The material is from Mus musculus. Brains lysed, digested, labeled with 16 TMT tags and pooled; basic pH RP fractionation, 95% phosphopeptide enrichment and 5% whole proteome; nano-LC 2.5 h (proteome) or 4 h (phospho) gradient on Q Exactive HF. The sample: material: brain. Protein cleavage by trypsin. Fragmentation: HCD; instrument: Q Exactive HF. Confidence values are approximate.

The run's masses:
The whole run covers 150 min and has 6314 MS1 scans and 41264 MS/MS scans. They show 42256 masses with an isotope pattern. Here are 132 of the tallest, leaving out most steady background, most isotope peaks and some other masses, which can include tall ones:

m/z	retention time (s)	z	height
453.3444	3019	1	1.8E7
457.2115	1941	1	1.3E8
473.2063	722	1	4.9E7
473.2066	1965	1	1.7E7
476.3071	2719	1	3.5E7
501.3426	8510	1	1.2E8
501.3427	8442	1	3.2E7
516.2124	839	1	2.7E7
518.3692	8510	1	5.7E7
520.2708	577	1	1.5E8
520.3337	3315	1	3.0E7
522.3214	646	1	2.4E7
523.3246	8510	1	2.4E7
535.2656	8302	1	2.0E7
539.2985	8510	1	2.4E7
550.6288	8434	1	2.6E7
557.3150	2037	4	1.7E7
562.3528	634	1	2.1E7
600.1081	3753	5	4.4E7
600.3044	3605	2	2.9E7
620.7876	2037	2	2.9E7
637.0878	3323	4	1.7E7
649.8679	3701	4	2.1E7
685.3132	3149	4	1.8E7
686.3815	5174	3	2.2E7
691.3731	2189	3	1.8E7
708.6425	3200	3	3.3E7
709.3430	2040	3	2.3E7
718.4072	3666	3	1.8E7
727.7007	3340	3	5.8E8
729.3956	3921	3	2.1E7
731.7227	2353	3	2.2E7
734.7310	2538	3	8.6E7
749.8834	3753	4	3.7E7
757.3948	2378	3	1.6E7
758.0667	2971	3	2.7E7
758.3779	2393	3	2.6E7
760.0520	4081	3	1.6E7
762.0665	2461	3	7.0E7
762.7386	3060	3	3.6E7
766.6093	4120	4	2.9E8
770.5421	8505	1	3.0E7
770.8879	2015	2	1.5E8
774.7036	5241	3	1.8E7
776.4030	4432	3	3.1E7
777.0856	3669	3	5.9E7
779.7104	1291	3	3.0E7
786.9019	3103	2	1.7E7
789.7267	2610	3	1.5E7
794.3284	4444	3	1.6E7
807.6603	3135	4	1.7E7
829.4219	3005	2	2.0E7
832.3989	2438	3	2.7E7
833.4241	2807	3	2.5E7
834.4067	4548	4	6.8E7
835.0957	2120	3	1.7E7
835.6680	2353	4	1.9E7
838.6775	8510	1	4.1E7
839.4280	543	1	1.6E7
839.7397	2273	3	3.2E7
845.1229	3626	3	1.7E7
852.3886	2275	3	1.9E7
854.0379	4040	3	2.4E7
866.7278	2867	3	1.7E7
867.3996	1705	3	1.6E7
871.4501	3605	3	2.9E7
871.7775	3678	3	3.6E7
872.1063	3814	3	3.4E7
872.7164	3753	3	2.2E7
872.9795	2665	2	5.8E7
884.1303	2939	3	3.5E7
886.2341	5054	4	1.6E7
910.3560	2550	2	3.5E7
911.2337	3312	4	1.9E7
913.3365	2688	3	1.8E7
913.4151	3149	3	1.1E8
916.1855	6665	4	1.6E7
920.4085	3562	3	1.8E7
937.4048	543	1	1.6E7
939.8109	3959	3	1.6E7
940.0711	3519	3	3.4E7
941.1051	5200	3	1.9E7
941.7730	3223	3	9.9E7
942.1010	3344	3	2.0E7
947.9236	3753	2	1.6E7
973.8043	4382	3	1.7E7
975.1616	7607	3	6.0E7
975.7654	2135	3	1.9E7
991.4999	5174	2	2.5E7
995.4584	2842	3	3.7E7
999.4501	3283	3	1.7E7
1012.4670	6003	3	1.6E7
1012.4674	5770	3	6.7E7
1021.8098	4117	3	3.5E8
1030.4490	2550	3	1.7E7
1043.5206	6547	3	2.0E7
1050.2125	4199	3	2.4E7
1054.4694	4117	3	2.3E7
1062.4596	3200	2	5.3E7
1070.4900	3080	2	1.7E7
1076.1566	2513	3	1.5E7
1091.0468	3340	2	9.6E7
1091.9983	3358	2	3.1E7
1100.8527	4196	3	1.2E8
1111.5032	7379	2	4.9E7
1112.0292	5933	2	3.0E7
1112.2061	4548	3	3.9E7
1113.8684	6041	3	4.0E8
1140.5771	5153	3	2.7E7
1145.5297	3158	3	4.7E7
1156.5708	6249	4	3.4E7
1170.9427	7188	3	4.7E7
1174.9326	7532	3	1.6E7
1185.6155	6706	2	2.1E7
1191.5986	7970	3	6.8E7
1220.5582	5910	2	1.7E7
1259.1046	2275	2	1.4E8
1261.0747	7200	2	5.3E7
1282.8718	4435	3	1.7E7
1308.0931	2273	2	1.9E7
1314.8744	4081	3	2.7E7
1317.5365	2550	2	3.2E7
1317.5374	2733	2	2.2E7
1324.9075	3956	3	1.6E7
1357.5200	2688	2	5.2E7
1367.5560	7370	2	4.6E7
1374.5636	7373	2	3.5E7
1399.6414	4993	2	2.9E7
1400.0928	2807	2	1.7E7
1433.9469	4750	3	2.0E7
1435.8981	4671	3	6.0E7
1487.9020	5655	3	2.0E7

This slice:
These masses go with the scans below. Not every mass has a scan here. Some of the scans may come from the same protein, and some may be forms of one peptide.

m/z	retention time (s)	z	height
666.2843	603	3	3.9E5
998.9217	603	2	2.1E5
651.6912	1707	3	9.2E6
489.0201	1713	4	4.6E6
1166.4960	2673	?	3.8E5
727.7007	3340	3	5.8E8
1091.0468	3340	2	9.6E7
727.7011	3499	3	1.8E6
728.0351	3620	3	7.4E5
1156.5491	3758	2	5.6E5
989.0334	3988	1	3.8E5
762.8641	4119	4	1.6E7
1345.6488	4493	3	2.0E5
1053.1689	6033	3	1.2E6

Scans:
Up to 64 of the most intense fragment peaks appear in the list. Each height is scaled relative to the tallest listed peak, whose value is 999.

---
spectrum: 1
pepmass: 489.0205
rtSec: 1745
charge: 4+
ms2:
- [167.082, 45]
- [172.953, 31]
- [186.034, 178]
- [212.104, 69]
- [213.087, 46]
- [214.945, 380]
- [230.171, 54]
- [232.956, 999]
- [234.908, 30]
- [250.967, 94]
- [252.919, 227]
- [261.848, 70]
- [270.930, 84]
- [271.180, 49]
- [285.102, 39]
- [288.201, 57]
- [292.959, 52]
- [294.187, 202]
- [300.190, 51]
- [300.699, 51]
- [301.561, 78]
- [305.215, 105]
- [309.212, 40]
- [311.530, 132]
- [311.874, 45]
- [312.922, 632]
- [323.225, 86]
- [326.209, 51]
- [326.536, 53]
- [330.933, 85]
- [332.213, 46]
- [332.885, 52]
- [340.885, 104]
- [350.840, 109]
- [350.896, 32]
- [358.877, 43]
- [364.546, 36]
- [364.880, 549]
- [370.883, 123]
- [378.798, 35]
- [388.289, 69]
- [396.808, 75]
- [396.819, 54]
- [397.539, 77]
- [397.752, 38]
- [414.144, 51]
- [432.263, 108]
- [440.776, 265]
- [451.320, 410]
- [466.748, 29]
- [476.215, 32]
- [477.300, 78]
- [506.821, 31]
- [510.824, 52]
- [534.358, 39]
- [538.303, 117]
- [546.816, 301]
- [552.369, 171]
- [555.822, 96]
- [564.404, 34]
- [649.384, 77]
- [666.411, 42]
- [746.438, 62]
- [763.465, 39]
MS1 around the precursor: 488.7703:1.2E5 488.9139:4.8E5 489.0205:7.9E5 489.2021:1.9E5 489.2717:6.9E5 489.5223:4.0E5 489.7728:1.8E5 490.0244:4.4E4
Fragment ions: 451.320 = y_1; 552.369 = y_2; 666.411 = y_3; 763.465 = y_4; 309.212 = b_2^2; 271.180 = b_4^3; 397.539 = b_7^3; 534.358 = y_2-H2O; 649.384 = y_3-NH3; 746.438 = y_4-NH3; 300.699 = b_2-NH3^2; 397.752 = b_4-NH3^2; 440.776 = b_5-H3PO4^2; 546.816 = b_7-H3PO4^2; 305.215 = intact tag
Candidate: (+304.21)-RRPPS(+79.97)PDPNTK(+304.21)
Certainty: confident
Could also be: none

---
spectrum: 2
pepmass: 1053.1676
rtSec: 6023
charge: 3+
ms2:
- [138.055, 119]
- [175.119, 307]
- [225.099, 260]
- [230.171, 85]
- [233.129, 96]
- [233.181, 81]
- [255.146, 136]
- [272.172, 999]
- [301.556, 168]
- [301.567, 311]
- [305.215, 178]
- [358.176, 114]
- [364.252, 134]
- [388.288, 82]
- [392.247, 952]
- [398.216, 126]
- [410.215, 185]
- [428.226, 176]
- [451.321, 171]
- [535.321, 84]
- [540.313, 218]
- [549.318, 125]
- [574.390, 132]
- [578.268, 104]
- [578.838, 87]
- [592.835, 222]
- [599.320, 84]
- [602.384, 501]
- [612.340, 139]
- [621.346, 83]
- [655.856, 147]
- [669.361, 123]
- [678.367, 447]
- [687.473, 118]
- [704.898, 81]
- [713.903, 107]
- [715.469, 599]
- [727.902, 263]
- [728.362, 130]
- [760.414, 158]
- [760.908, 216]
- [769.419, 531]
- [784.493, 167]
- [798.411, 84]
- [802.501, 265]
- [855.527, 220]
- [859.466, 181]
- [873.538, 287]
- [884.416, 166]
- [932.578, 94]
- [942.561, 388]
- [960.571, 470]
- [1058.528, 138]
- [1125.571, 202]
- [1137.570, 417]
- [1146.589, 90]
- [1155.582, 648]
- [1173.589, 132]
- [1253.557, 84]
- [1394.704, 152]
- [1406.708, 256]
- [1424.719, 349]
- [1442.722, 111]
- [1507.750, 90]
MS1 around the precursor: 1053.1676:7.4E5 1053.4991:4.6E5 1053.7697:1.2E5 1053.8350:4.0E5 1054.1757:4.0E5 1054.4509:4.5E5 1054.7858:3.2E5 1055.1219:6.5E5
Fragment ions: 175.119 = y_1; 272.172 = y_2; 1253.557 = y_10; 392.247 = b_1; 602.384 = b_3; 715.469 = b_4; 802.501 = b_5; 873.538 = b_6; 960.571 = b_7; 549.318 = b_8^2; 592.835 = b_9^2; 621.346 = b_10^2; 678.367 = b_11^2; 727.902 = b_12^2; 255.146 = y_2-NH3; 428.226 = y_4-H3PO4; 798.411 = y_7-H3PO4; 1058.528 = y_9-H3PO4; 1155.582 = y_10-H3PO4; 1424.719 = y_13-H3PO4; 784.493 = b_5-H2O; 855.527 = b_6-H2O; 942.561 = b_7-H2O; 540.313 = b_8-H2O^2; 612.340 = b_10-H2O^2; 669.361 = b_11-H2O^2; 769.419 = b_13-H3PO4^2; 364.252 = a_1; 574.390 = a_3; 687.473 = a_4; 932.578 = a_7; 225.099 = int. SH; 358.176 = int. PPY; 599.320 = int. PPYLQ; 728.362 = int. PPYLQE; 305.215 = intact tag
Candidate: (+304.21)-SPLLSASHSGNVT(+79.97)PTAPPYLQESS(+79.97)PR
Certainty: probable
Could also be: (+304.21)-SPLLSASHSGNVT(+79.97)PTAPPYLQES(+79.97)SPR (unlikely)

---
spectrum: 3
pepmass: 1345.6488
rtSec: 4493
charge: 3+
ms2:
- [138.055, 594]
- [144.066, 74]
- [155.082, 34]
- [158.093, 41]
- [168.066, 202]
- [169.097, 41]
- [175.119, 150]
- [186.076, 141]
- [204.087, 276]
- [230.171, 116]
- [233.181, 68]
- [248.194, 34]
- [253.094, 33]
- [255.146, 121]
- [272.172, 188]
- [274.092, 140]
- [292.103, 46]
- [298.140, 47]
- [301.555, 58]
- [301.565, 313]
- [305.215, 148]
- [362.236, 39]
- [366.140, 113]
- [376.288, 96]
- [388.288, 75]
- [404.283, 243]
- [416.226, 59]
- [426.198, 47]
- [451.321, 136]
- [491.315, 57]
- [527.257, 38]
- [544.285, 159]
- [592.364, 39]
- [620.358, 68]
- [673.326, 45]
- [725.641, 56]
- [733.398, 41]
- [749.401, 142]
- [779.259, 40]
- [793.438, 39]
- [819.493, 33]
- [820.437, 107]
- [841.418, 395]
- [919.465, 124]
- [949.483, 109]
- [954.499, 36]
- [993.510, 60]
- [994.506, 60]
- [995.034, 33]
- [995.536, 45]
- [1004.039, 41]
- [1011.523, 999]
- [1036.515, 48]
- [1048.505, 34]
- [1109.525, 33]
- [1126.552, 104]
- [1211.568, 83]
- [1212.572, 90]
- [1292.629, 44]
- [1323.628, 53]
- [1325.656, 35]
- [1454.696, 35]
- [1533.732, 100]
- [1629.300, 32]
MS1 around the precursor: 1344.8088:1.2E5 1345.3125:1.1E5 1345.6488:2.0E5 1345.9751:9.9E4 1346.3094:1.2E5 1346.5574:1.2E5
Fragment ions: 175.119 = y_1; 272.172 = y_2; 416.226 = y_4; 544.285 = y_5; 673.326 = y_6; 841.418 = y_8; 954.499 = y_9; 1011.523 = y_10; 1126.552 = y_11; 404.283 = b_1; 491.315 = b_2; 620.358 = b_3; 749.401 = b_4; 820.437 = b_5; 949.483 = b_6; 1036.515 = b_7; 1292.629 = b_9; 158.093 = y_1-NH3; 255.146 = y_2-NH3; 527.257 = y_5-NH3; 993.510 = y_10-H2O; 994.506 = y_10-NH3; 1109.525 = y_11-NH3; 1323.628 = y_13-H3PO4; 1212.572 = y_20-NH3^2; 376.288 = a_1; 592.364 = a_3; 169.097 = int. PA; 298.140 = int. PAE; 426.198 = int. PAEQ; 305.215 = intact tag
Candidate: (+304.21)-VSEEAESQQWDTSK(+304.21)GDQVS(+79.97)QN(+0.98)GLPAEQGSPR picked at isotope +1
Certainty: probable
Could also be: none

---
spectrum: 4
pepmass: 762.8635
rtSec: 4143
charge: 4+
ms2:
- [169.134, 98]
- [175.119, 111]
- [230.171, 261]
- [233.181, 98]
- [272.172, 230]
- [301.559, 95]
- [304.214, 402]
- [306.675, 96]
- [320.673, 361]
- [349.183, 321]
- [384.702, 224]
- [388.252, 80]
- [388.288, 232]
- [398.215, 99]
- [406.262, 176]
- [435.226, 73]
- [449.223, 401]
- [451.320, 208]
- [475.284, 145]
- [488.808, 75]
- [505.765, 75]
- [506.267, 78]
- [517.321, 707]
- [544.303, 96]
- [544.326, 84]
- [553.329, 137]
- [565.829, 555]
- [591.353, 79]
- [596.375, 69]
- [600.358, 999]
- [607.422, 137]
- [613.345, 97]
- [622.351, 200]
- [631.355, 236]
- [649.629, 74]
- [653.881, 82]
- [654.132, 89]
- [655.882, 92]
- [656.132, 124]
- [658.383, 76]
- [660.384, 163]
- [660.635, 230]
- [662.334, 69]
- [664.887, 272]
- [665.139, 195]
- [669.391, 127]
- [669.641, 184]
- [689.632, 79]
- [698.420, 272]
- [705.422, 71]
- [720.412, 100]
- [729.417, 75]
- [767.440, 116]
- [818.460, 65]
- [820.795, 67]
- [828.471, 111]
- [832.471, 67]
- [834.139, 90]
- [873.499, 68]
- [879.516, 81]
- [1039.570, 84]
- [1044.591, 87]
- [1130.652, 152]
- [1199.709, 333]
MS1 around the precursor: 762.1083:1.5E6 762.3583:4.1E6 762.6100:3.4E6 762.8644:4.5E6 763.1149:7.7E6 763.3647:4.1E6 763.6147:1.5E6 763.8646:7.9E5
Fragment ions: 451.320 = y_1; 607.422 = y_2; 304.214 = y_2^2; 517.321 = y_6^2; 406.262 = b_1; 705.422 = y_3-NH3; 1199.709 = y_8-H3PO4; 600.358 = y_8-H3PO4^2; 698.420 = y_10-H3PO4^2; 475.284 = b_2-H3PO4
Candidate: (+304.21)-TS(+79.97)S(+79.97)K(+304.21)ESS(+79.97)PVPS(+79.97)PTLDRK(+304.21)
Certainty: unlikely
Could also be: (+304.21)-TS(+79.97)SK(+304.21)ES(+79.97)S(+79.97)PVPS(+79.97)PTLDRK(+304.21) (unlikely); (+304.21)-TSS(+79.97)K(+304.21)ES(+79.97)S(+79.97)PVPS(+79.97)PTLDRK(+304.21) (unlikely)

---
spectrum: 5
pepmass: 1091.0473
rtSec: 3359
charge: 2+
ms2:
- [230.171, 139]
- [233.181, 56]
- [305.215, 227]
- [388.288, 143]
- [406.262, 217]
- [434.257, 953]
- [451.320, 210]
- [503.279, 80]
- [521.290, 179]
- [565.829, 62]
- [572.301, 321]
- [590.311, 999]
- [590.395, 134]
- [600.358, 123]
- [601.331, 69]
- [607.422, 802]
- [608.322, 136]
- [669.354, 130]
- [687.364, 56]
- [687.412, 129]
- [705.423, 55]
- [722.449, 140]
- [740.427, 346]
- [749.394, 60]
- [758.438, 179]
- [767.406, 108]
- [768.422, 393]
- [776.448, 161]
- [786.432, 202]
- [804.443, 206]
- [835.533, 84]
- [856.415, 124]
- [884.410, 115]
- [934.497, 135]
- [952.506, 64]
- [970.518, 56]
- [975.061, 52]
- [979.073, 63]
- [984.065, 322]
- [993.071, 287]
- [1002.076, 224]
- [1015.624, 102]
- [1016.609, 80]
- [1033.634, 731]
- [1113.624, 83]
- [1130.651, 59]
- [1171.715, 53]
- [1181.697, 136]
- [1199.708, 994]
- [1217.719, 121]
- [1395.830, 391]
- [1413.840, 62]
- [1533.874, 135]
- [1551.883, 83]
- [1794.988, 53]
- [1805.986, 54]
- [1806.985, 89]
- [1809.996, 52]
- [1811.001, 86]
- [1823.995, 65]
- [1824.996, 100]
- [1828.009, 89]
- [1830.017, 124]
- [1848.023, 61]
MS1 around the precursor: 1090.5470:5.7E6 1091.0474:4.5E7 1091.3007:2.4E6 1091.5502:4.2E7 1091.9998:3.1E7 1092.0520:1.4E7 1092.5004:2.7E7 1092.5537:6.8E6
Fragment ions: 451.320 = y_1; 607.422 = y_2; 722.449 = y_3; 835.533 = y_4; 1033.634 = y_6; 434.257 = b_1; 521.290 = b_2; 884.410 = b_5; 590.395 = y_2-NH3; 705.423 = y_3-NH3; 1015.624 = y_6-H2O; 1016.609 = y_6-NH3; 1199.708 = y_8-H3PO4; 600.358 = y_8-H3PO4^2; 1395.830 = y_10-H3PO4; 503.279 = b_2-H2O; 590.311 = b_3-H3PO4; 687.364 = b_4-H3PO4; 786.432 = b_5-H3PO4; 406.262 = a_1; 856.415 = a_5; 305.215 = intact tag
Candidate: (+304.21)-ESS(+79.97)PVPS(+79.97)PTLDRK(+304.21)
Certainty: confident
Could also be: none

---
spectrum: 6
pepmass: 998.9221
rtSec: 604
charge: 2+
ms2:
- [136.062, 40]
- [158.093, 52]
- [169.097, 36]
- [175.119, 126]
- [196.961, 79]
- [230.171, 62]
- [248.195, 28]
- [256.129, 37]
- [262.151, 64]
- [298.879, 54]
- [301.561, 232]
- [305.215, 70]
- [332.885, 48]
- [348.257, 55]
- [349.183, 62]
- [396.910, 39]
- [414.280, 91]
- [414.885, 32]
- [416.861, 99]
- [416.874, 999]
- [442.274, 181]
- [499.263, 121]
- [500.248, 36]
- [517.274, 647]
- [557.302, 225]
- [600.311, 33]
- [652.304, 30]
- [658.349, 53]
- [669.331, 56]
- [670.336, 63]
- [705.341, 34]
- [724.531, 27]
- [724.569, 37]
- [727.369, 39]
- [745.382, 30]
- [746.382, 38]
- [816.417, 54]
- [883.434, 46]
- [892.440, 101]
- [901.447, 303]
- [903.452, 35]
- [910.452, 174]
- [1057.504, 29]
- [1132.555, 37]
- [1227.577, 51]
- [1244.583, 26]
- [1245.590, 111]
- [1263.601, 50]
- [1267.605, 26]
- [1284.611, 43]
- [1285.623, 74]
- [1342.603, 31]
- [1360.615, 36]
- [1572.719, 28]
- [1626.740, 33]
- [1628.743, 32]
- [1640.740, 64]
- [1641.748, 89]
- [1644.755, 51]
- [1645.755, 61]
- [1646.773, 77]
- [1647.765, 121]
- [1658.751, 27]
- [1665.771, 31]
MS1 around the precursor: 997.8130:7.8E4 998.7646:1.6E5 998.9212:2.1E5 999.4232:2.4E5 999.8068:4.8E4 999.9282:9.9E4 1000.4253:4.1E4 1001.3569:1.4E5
Fragment ions: 175.119 = y_1; 262.151 = y_2; 349.183 = y_3; 517.274 = y_5; 442.274 = b_1; 557.302 = b_2; 658.349 = b_3; 745.382 = b_4; 816.417 = b_5; 903.452 = b_6; 1132.555 = b_8; 158.093 = y_1-NH3; 499.263 = y_5-H2O; 500.248 = y_5-NH3; 600.311 = y_6-H3PO4; 727.369 = b_4-H2O; 414.280 = a_1; 256.129 = int. PAS; 305.215 = intact tag
Candidate: (+304.21)-HDTSASTQS(+79.97)T(+79.97)PASSR
Certainty: probable
Could also be: (+304.21)-HDTSAST(+79.97)QST(+79.97)PASSR (unlikely)

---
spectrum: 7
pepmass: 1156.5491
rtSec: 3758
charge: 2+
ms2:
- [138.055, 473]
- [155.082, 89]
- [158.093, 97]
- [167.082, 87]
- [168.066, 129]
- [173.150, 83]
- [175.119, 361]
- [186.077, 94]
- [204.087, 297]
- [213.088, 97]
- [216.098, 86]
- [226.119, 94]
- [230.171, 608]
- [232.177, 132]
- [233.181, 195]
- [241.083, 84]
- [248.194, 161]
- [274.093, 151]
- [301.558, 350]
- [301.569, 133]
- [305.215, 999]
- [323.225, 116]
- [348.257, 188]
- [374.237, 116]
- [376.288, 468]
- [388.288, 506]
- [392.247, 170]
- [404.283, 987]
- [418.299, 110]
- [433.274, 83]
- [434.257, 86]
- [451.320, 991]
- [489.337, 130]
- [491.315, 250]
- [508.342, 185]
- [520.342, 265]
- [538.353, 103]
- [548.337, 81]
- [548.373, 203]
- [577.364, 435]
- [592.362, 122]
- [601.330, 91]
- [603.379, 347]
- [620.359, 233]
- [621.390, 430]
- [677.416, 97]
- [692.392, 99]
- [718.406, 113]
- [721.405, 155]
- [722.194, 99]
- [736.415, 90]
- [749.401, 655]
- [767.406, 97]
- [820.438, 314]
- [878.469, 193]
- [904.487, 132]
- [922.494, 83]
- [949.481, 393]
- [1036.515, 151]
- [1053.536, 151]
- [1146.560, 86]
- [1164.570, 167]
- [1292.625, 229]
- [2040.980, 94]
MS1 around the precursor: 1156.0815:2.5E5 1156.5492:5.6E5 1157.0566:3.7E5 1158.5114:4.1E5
Fragment ions: 451.320 = y_1; 404.283 = b_1; 491.315 = b_2; 620.359 = b_3; 749.401 = b_4; 820.438 = b_5; 949.481 = b_6; 1036.515 = b_7; 1164.570 = b_8; 1292.625 = b_9; 520.342 = y_2-H3PO4; 621.390 = y_3-H3PO4; 736.415 = y_4-H3PO4; 922.494 = y_5-H3PO4; 1146.560 = b_8-H2O; 376.288 = a_1; 592.362 = a_3; 721.405 = a_4; 305.215 = intact tag
Candidate: (+304.21)-VSEEAESQQWDTS(+79.97)K(+304.21)
Certainty: possible
Could also be: (+304.21)-VSEEAESQQWDT(+79.97)SK(+304.21) (possible)

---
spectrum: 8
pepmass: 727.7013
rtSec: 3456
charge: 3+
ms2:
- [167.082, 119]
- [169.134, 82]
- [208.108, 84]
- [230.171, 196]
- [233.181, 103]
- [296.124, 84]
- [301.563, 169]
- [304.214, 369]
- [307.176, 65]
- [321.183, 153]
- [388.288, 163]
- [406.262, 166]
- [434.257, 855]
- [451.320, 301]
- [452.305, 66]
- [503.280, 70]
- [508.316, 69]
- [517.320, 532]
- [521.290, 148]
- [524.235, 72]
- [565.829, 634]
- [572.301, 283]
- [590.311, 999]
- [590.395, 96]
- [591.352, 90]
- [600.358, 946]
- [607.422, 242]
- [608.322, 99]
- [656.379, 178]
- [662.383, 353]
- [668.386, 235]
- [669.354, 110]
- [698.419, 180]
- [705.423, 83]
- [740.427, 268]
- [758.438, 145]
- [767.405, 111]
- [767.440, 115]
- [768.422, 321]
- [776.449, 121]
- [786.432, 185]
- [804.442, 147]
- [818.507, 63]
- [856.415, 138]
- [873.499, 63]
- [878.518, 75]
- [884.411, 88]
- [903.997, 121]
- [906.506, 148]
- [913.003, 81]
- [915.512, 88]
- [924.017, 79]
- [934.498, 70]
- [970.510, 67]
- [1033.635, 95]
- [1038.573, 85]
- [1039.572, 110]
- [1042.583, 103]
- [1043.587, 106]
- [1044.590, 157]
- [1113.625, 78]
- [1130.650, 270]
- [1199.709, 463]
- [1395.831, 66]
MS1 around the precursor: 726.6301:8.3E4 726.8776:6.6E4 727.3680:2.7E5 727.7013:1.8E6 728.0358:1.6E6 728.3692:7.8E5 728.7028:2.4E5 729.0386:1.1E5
The same neutral mass as scan 5, at another charge, but 2 min later. Shared peaks include scan 5's b_1, b_2, b_5, y_1, y_2 and y_6.
Fragment ions: 451.320 = y_1; 607.422 = y_2; 304.214 = y_2^2; 1033.635 = y_6; 517.320 = y_6^2; 434.257 = b_1; 521.290 = b_2; 884.411 = b_5; 590.395 = y_2-NH3; 705.423 = y_3-NH3; 818.507 = y_4-NH3; 508.316 = y_6-H2O^2; 1199.709 = y_8-H3PO4; 600.358 = y_8-H3PO4^2; 1395.831 = y_10-H3PO4; 698.419 = y_10-H3PO4^2; 503.280 = b_2-H2O; 590.311 = b_3-H3PO4; 786.432 = b_5-H3PO4; 406.262 = a_1; 856.415 = a_5
Candidate: (+304.21)-ESS(+79.97)PVPS(+79.97)PTLDRK(+304.21)
Certainty: confident
Could also be: none

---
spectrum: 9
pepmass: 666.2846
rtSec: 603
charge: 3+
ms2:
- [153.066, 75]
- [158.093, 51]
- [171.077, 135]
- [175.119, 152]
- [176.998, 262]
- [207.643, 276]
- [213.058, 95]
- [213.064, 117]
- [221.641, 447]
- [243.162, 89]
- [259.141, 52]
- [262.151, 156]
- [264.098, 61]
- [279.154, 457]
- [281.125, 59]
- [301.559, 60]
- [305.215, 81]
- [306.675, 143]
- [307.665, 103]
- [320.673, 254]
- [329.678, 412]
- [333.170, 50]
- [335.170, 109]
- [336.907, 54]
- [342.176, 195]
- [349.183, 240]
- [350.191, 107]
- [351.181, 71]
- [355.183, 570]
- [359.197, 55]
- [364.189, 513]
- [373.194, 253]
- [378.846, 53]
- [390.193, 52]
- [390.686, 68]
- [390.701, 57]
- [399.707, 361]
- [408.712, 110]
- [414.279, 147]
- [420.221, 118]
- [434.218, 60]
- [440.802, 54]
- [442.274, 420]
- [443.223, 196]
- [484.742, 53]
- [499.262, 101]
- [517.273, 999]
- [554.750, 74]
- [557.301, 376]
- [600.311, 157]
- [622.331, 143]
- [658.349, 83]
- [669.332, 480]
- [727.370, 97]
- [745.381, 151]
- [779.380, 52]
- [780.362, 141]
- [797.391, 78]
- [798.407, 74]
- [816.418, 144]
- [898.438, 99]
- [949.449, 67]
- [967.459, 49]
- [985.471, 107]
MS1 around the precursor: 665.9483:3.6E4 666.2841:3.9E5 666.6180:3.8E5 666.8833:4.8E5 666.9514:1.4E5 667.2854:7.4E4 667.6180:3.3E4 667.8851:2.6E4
Same neutral mass as scan 6, at another charge and at about the same time. A modification may sit on another residue here, which would move the fragments between the two sites. Recurring here: that scan's b_2, b_3, b_4, b_5, y_1, y_2, y_3 and y_5.
Fragment ions: 175.119 = y_1; 262.151 = y_2; 349.183 = y_3; 420.221 = y_4; 517.273 = y_5; 259.141 = y_5^2; 442.274 = b_1; 221.641 = b_1^2; 557.301 = b_2; 279.154 = b_2^2; 658.349 = b_3; 329.678 = b_3^2; 745.381 = b_4; 373.194 = b_4^2; 816.418 = b_5; 408.712 = b_5^2; 158.093 = y_1-NH3; 499.262 = y_5-H2O; 600.311 = y_6-H3PO4; 320.673 = b_3-H2O^2; 727.370 = b_4-H2O; 364.189 = b_4-H2O^2; 798.407 = b_5-H2O; 399.707 = b_5-H2O^2; 443.223 = b_6-H3PO4^2; 414.279 = a_1; 305.215 = intact tag
Candidate: (+304.21)-HDTSAS(+79.97)TQST(+79.97)PASSR
Certainty: likely
Could also be: (+304.21)-HDTSASTQS(+79.97)T(+79.97)PASSR (unlikely); (+304.21)-HDTSAST(+79.97)QST(+79.97)PASSR (unlikely)

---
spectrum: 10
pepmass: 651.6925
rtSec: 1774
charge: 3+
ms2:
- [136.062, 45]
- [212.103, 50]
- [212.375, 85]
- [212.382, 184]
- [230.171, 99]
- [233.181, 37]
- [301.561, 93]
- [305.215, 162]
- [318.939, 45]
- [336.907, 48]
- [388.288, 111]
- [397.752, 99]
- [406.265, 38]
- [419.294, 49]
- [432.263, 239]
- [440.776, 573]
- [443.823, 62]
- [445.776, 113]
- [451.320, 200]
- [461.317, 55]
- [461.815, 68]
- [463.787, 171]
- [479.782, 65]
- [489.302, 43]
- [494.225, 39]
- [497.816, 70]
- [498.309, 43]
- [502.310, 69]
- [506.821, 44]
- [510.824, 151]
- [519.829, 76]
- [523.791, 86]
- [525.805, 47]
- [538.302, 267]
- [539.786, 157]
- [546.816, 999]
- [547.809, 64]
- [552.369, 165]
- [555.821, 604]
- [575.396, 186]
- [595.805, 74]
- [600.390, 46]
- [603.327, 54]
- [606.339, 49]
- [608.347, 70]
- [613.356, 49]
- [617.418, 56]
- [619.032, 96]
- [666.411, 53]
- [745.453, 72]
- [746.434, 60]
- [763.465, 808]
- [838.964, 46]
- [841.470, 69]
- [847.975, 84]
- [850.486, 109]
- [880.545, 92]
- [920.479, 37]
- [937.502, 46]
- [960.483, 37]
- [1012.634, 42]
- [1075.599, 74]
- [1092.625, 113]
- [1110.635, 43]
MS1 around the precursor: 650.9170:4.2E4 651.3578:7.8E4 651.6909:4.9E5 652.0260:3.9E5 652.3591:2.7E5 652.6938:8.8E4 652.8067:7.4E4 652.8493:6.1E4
The same neutral mass as scan 1, at another charge and at about the same time. Shared peaks include that scan's y_1, y_2, y_3 and y_4.
Fragment ions: 451.320 = y_1; 552.369 = y_2; 666.411 = y_3; 763.465 = y_4; 461.317 = b_1; 617.418 = b_2; 406.265 = b_4^2; 595.805 = b_7^2; 745.453 = y_4-H2O; 746.434 = y_4-NH3; 600.390 = b_2-NH3; 397.752 = b_4-NH3^2; 880.545 = b_5-H3PO4; 440.776 = b_5-H3PO4^2; 489.302 = b_6-H3PO4^2; 1092.625 = b_7-H3PO4; 546.816 = b_7-H3PO4^2; 619.032 = precursor-H3PO4^3; 212.103 = int. PN; 305.215 = intact tag
Candidate: (+304.21)-RRPPS(+79.97)PDPNTK(+304.21)
Certainty: confident
Could also be: none

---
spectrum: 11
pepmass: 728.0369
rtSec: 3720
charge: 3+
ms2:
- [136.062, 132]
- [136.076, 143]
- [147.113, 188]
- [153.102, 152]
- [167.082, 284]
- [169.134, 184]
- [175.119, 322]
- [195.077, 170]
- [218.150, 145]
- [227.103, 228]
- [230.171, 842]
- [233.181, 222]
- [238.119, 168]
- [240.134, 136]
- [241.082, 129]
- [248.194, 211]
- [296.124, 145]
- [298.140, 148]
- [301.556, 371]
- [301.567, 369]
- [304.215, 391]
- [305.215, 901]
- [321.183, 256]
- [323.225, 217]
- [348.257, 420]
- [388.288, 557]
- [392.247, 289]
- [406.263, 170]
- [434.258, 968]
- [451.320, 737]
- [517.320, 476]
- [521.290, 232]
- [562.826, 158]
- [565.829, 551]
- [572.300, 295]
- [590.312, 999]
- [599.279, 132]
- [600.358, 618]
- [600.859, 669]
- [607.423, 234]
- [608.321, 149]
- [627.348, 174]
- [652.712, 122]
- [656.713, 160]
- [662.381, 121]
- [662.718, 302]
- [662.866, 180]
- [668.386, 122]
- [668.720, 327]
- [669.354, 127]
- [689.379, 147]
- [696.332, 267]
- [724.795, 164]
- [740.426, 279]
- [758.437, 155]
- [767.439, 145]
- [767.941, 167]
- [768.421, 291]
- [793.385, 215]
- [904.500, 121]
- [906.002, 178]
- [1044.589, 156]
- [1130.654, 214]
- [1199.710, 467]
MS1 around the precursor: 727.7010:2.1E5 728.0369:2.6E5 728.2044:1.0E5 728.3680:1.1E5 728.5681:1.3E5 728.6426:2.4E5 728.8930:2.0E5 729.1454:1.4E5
Fragment ions: 451.320 = y_1; 607.423 = y_2; 304.215 = y_2^2; 517.320 = y_6^2; 434.258 = b_1; 521.290 = b_2; 1199.710 = y_8-H3PO4; 600.358 = y_8-H3PO4^2; 590.312 = b_3-H3PO4; 406.263 = a_1; 305.215 = intact tag; 600.859 = y_8-H3PO4^2 iso1
Candidate: (+304.21)-ESS(+79.97)PVPS(+79.97)PTLDRK(+304.21) picked at isotope +1
Certainty: unlikely
Could also be: none

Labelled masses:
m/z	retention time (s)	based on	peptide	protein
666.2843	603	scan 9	(+304.21)-HDTSAS(+79.97)TQST(+79.97)PASSR (site uncertain)	Sptbn1
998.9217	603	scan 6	(+304.21)-HDTSASTQS(+79.97)T(+79.97)PASSR (site uncertain)	Sptbn1
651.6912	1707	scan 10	(+304.21)-RRPPS(+79.97)PDPNTK(+304.21)	Sptbn1
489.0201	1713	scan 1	(+304.21)-RRPPS(+79.97)PDPNTK(+304.21)	Sptbn1
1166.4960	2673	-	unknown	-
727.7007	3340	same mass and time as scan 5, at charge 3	(+304.21)-ESS(+79.97)PVPS(+79.97)PTLDRK(+304.21)	Sptbn1
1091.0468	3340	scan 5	(+304.21)-ESS(+79.97)PVPS(+79.97)PTLDRK(+304.21)	Sptbn1
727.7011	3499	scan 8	(+304.21)-ESS(+79.97)PVPS(+79.97)PTLDRK(+304.21)	Sptbn1
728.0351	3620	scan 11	(+304.21)-ESS(+79.97)PVPS(+79.97)PTLDRK(+304.21) picked at isotope +1 (only a guess)	Sptbn1, if the peptide is right
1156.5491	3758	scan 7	(+304.21)-VSEEAESQQWDTS(+79.97)K(+304.21) (site uncertain)	Sptbn1
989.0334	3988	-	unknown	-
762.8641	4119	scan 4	(+304.21)-TS(+79.97)S(+79.97)K(+304.21)ESS(+79.97)PVPS(+79.97)PTLDRK(+304.21) (only a guess)	Sptbn1, if the peptide is right
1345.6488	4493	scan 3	(+304.21)-VSEEAESQQWDTSK(+304.21)GDQVS(+79.97)QN(+0.98)GLPAEQGSPR picked at isotope +1	Sptbn1
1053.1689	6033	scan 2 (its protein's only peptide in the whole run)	(+304.21)-SPLLSASHSGNVT(+79.97)PTAPPYLQESS(+79.97)PR (site uncertain)	Pip4p2 (rests on one peptide)

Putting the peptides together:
- Scans 1, 3, 5, 6, 7, 8, 9 and 10: 5 peptides of Spectrin beta chain, non-erythrocytic 1 (Sptbn1, Q62261). These scans cover residues 2098-2139, 2162-2174 and 2310-2324 of its 2363 residues. Scans 4 and 11 may belong here too.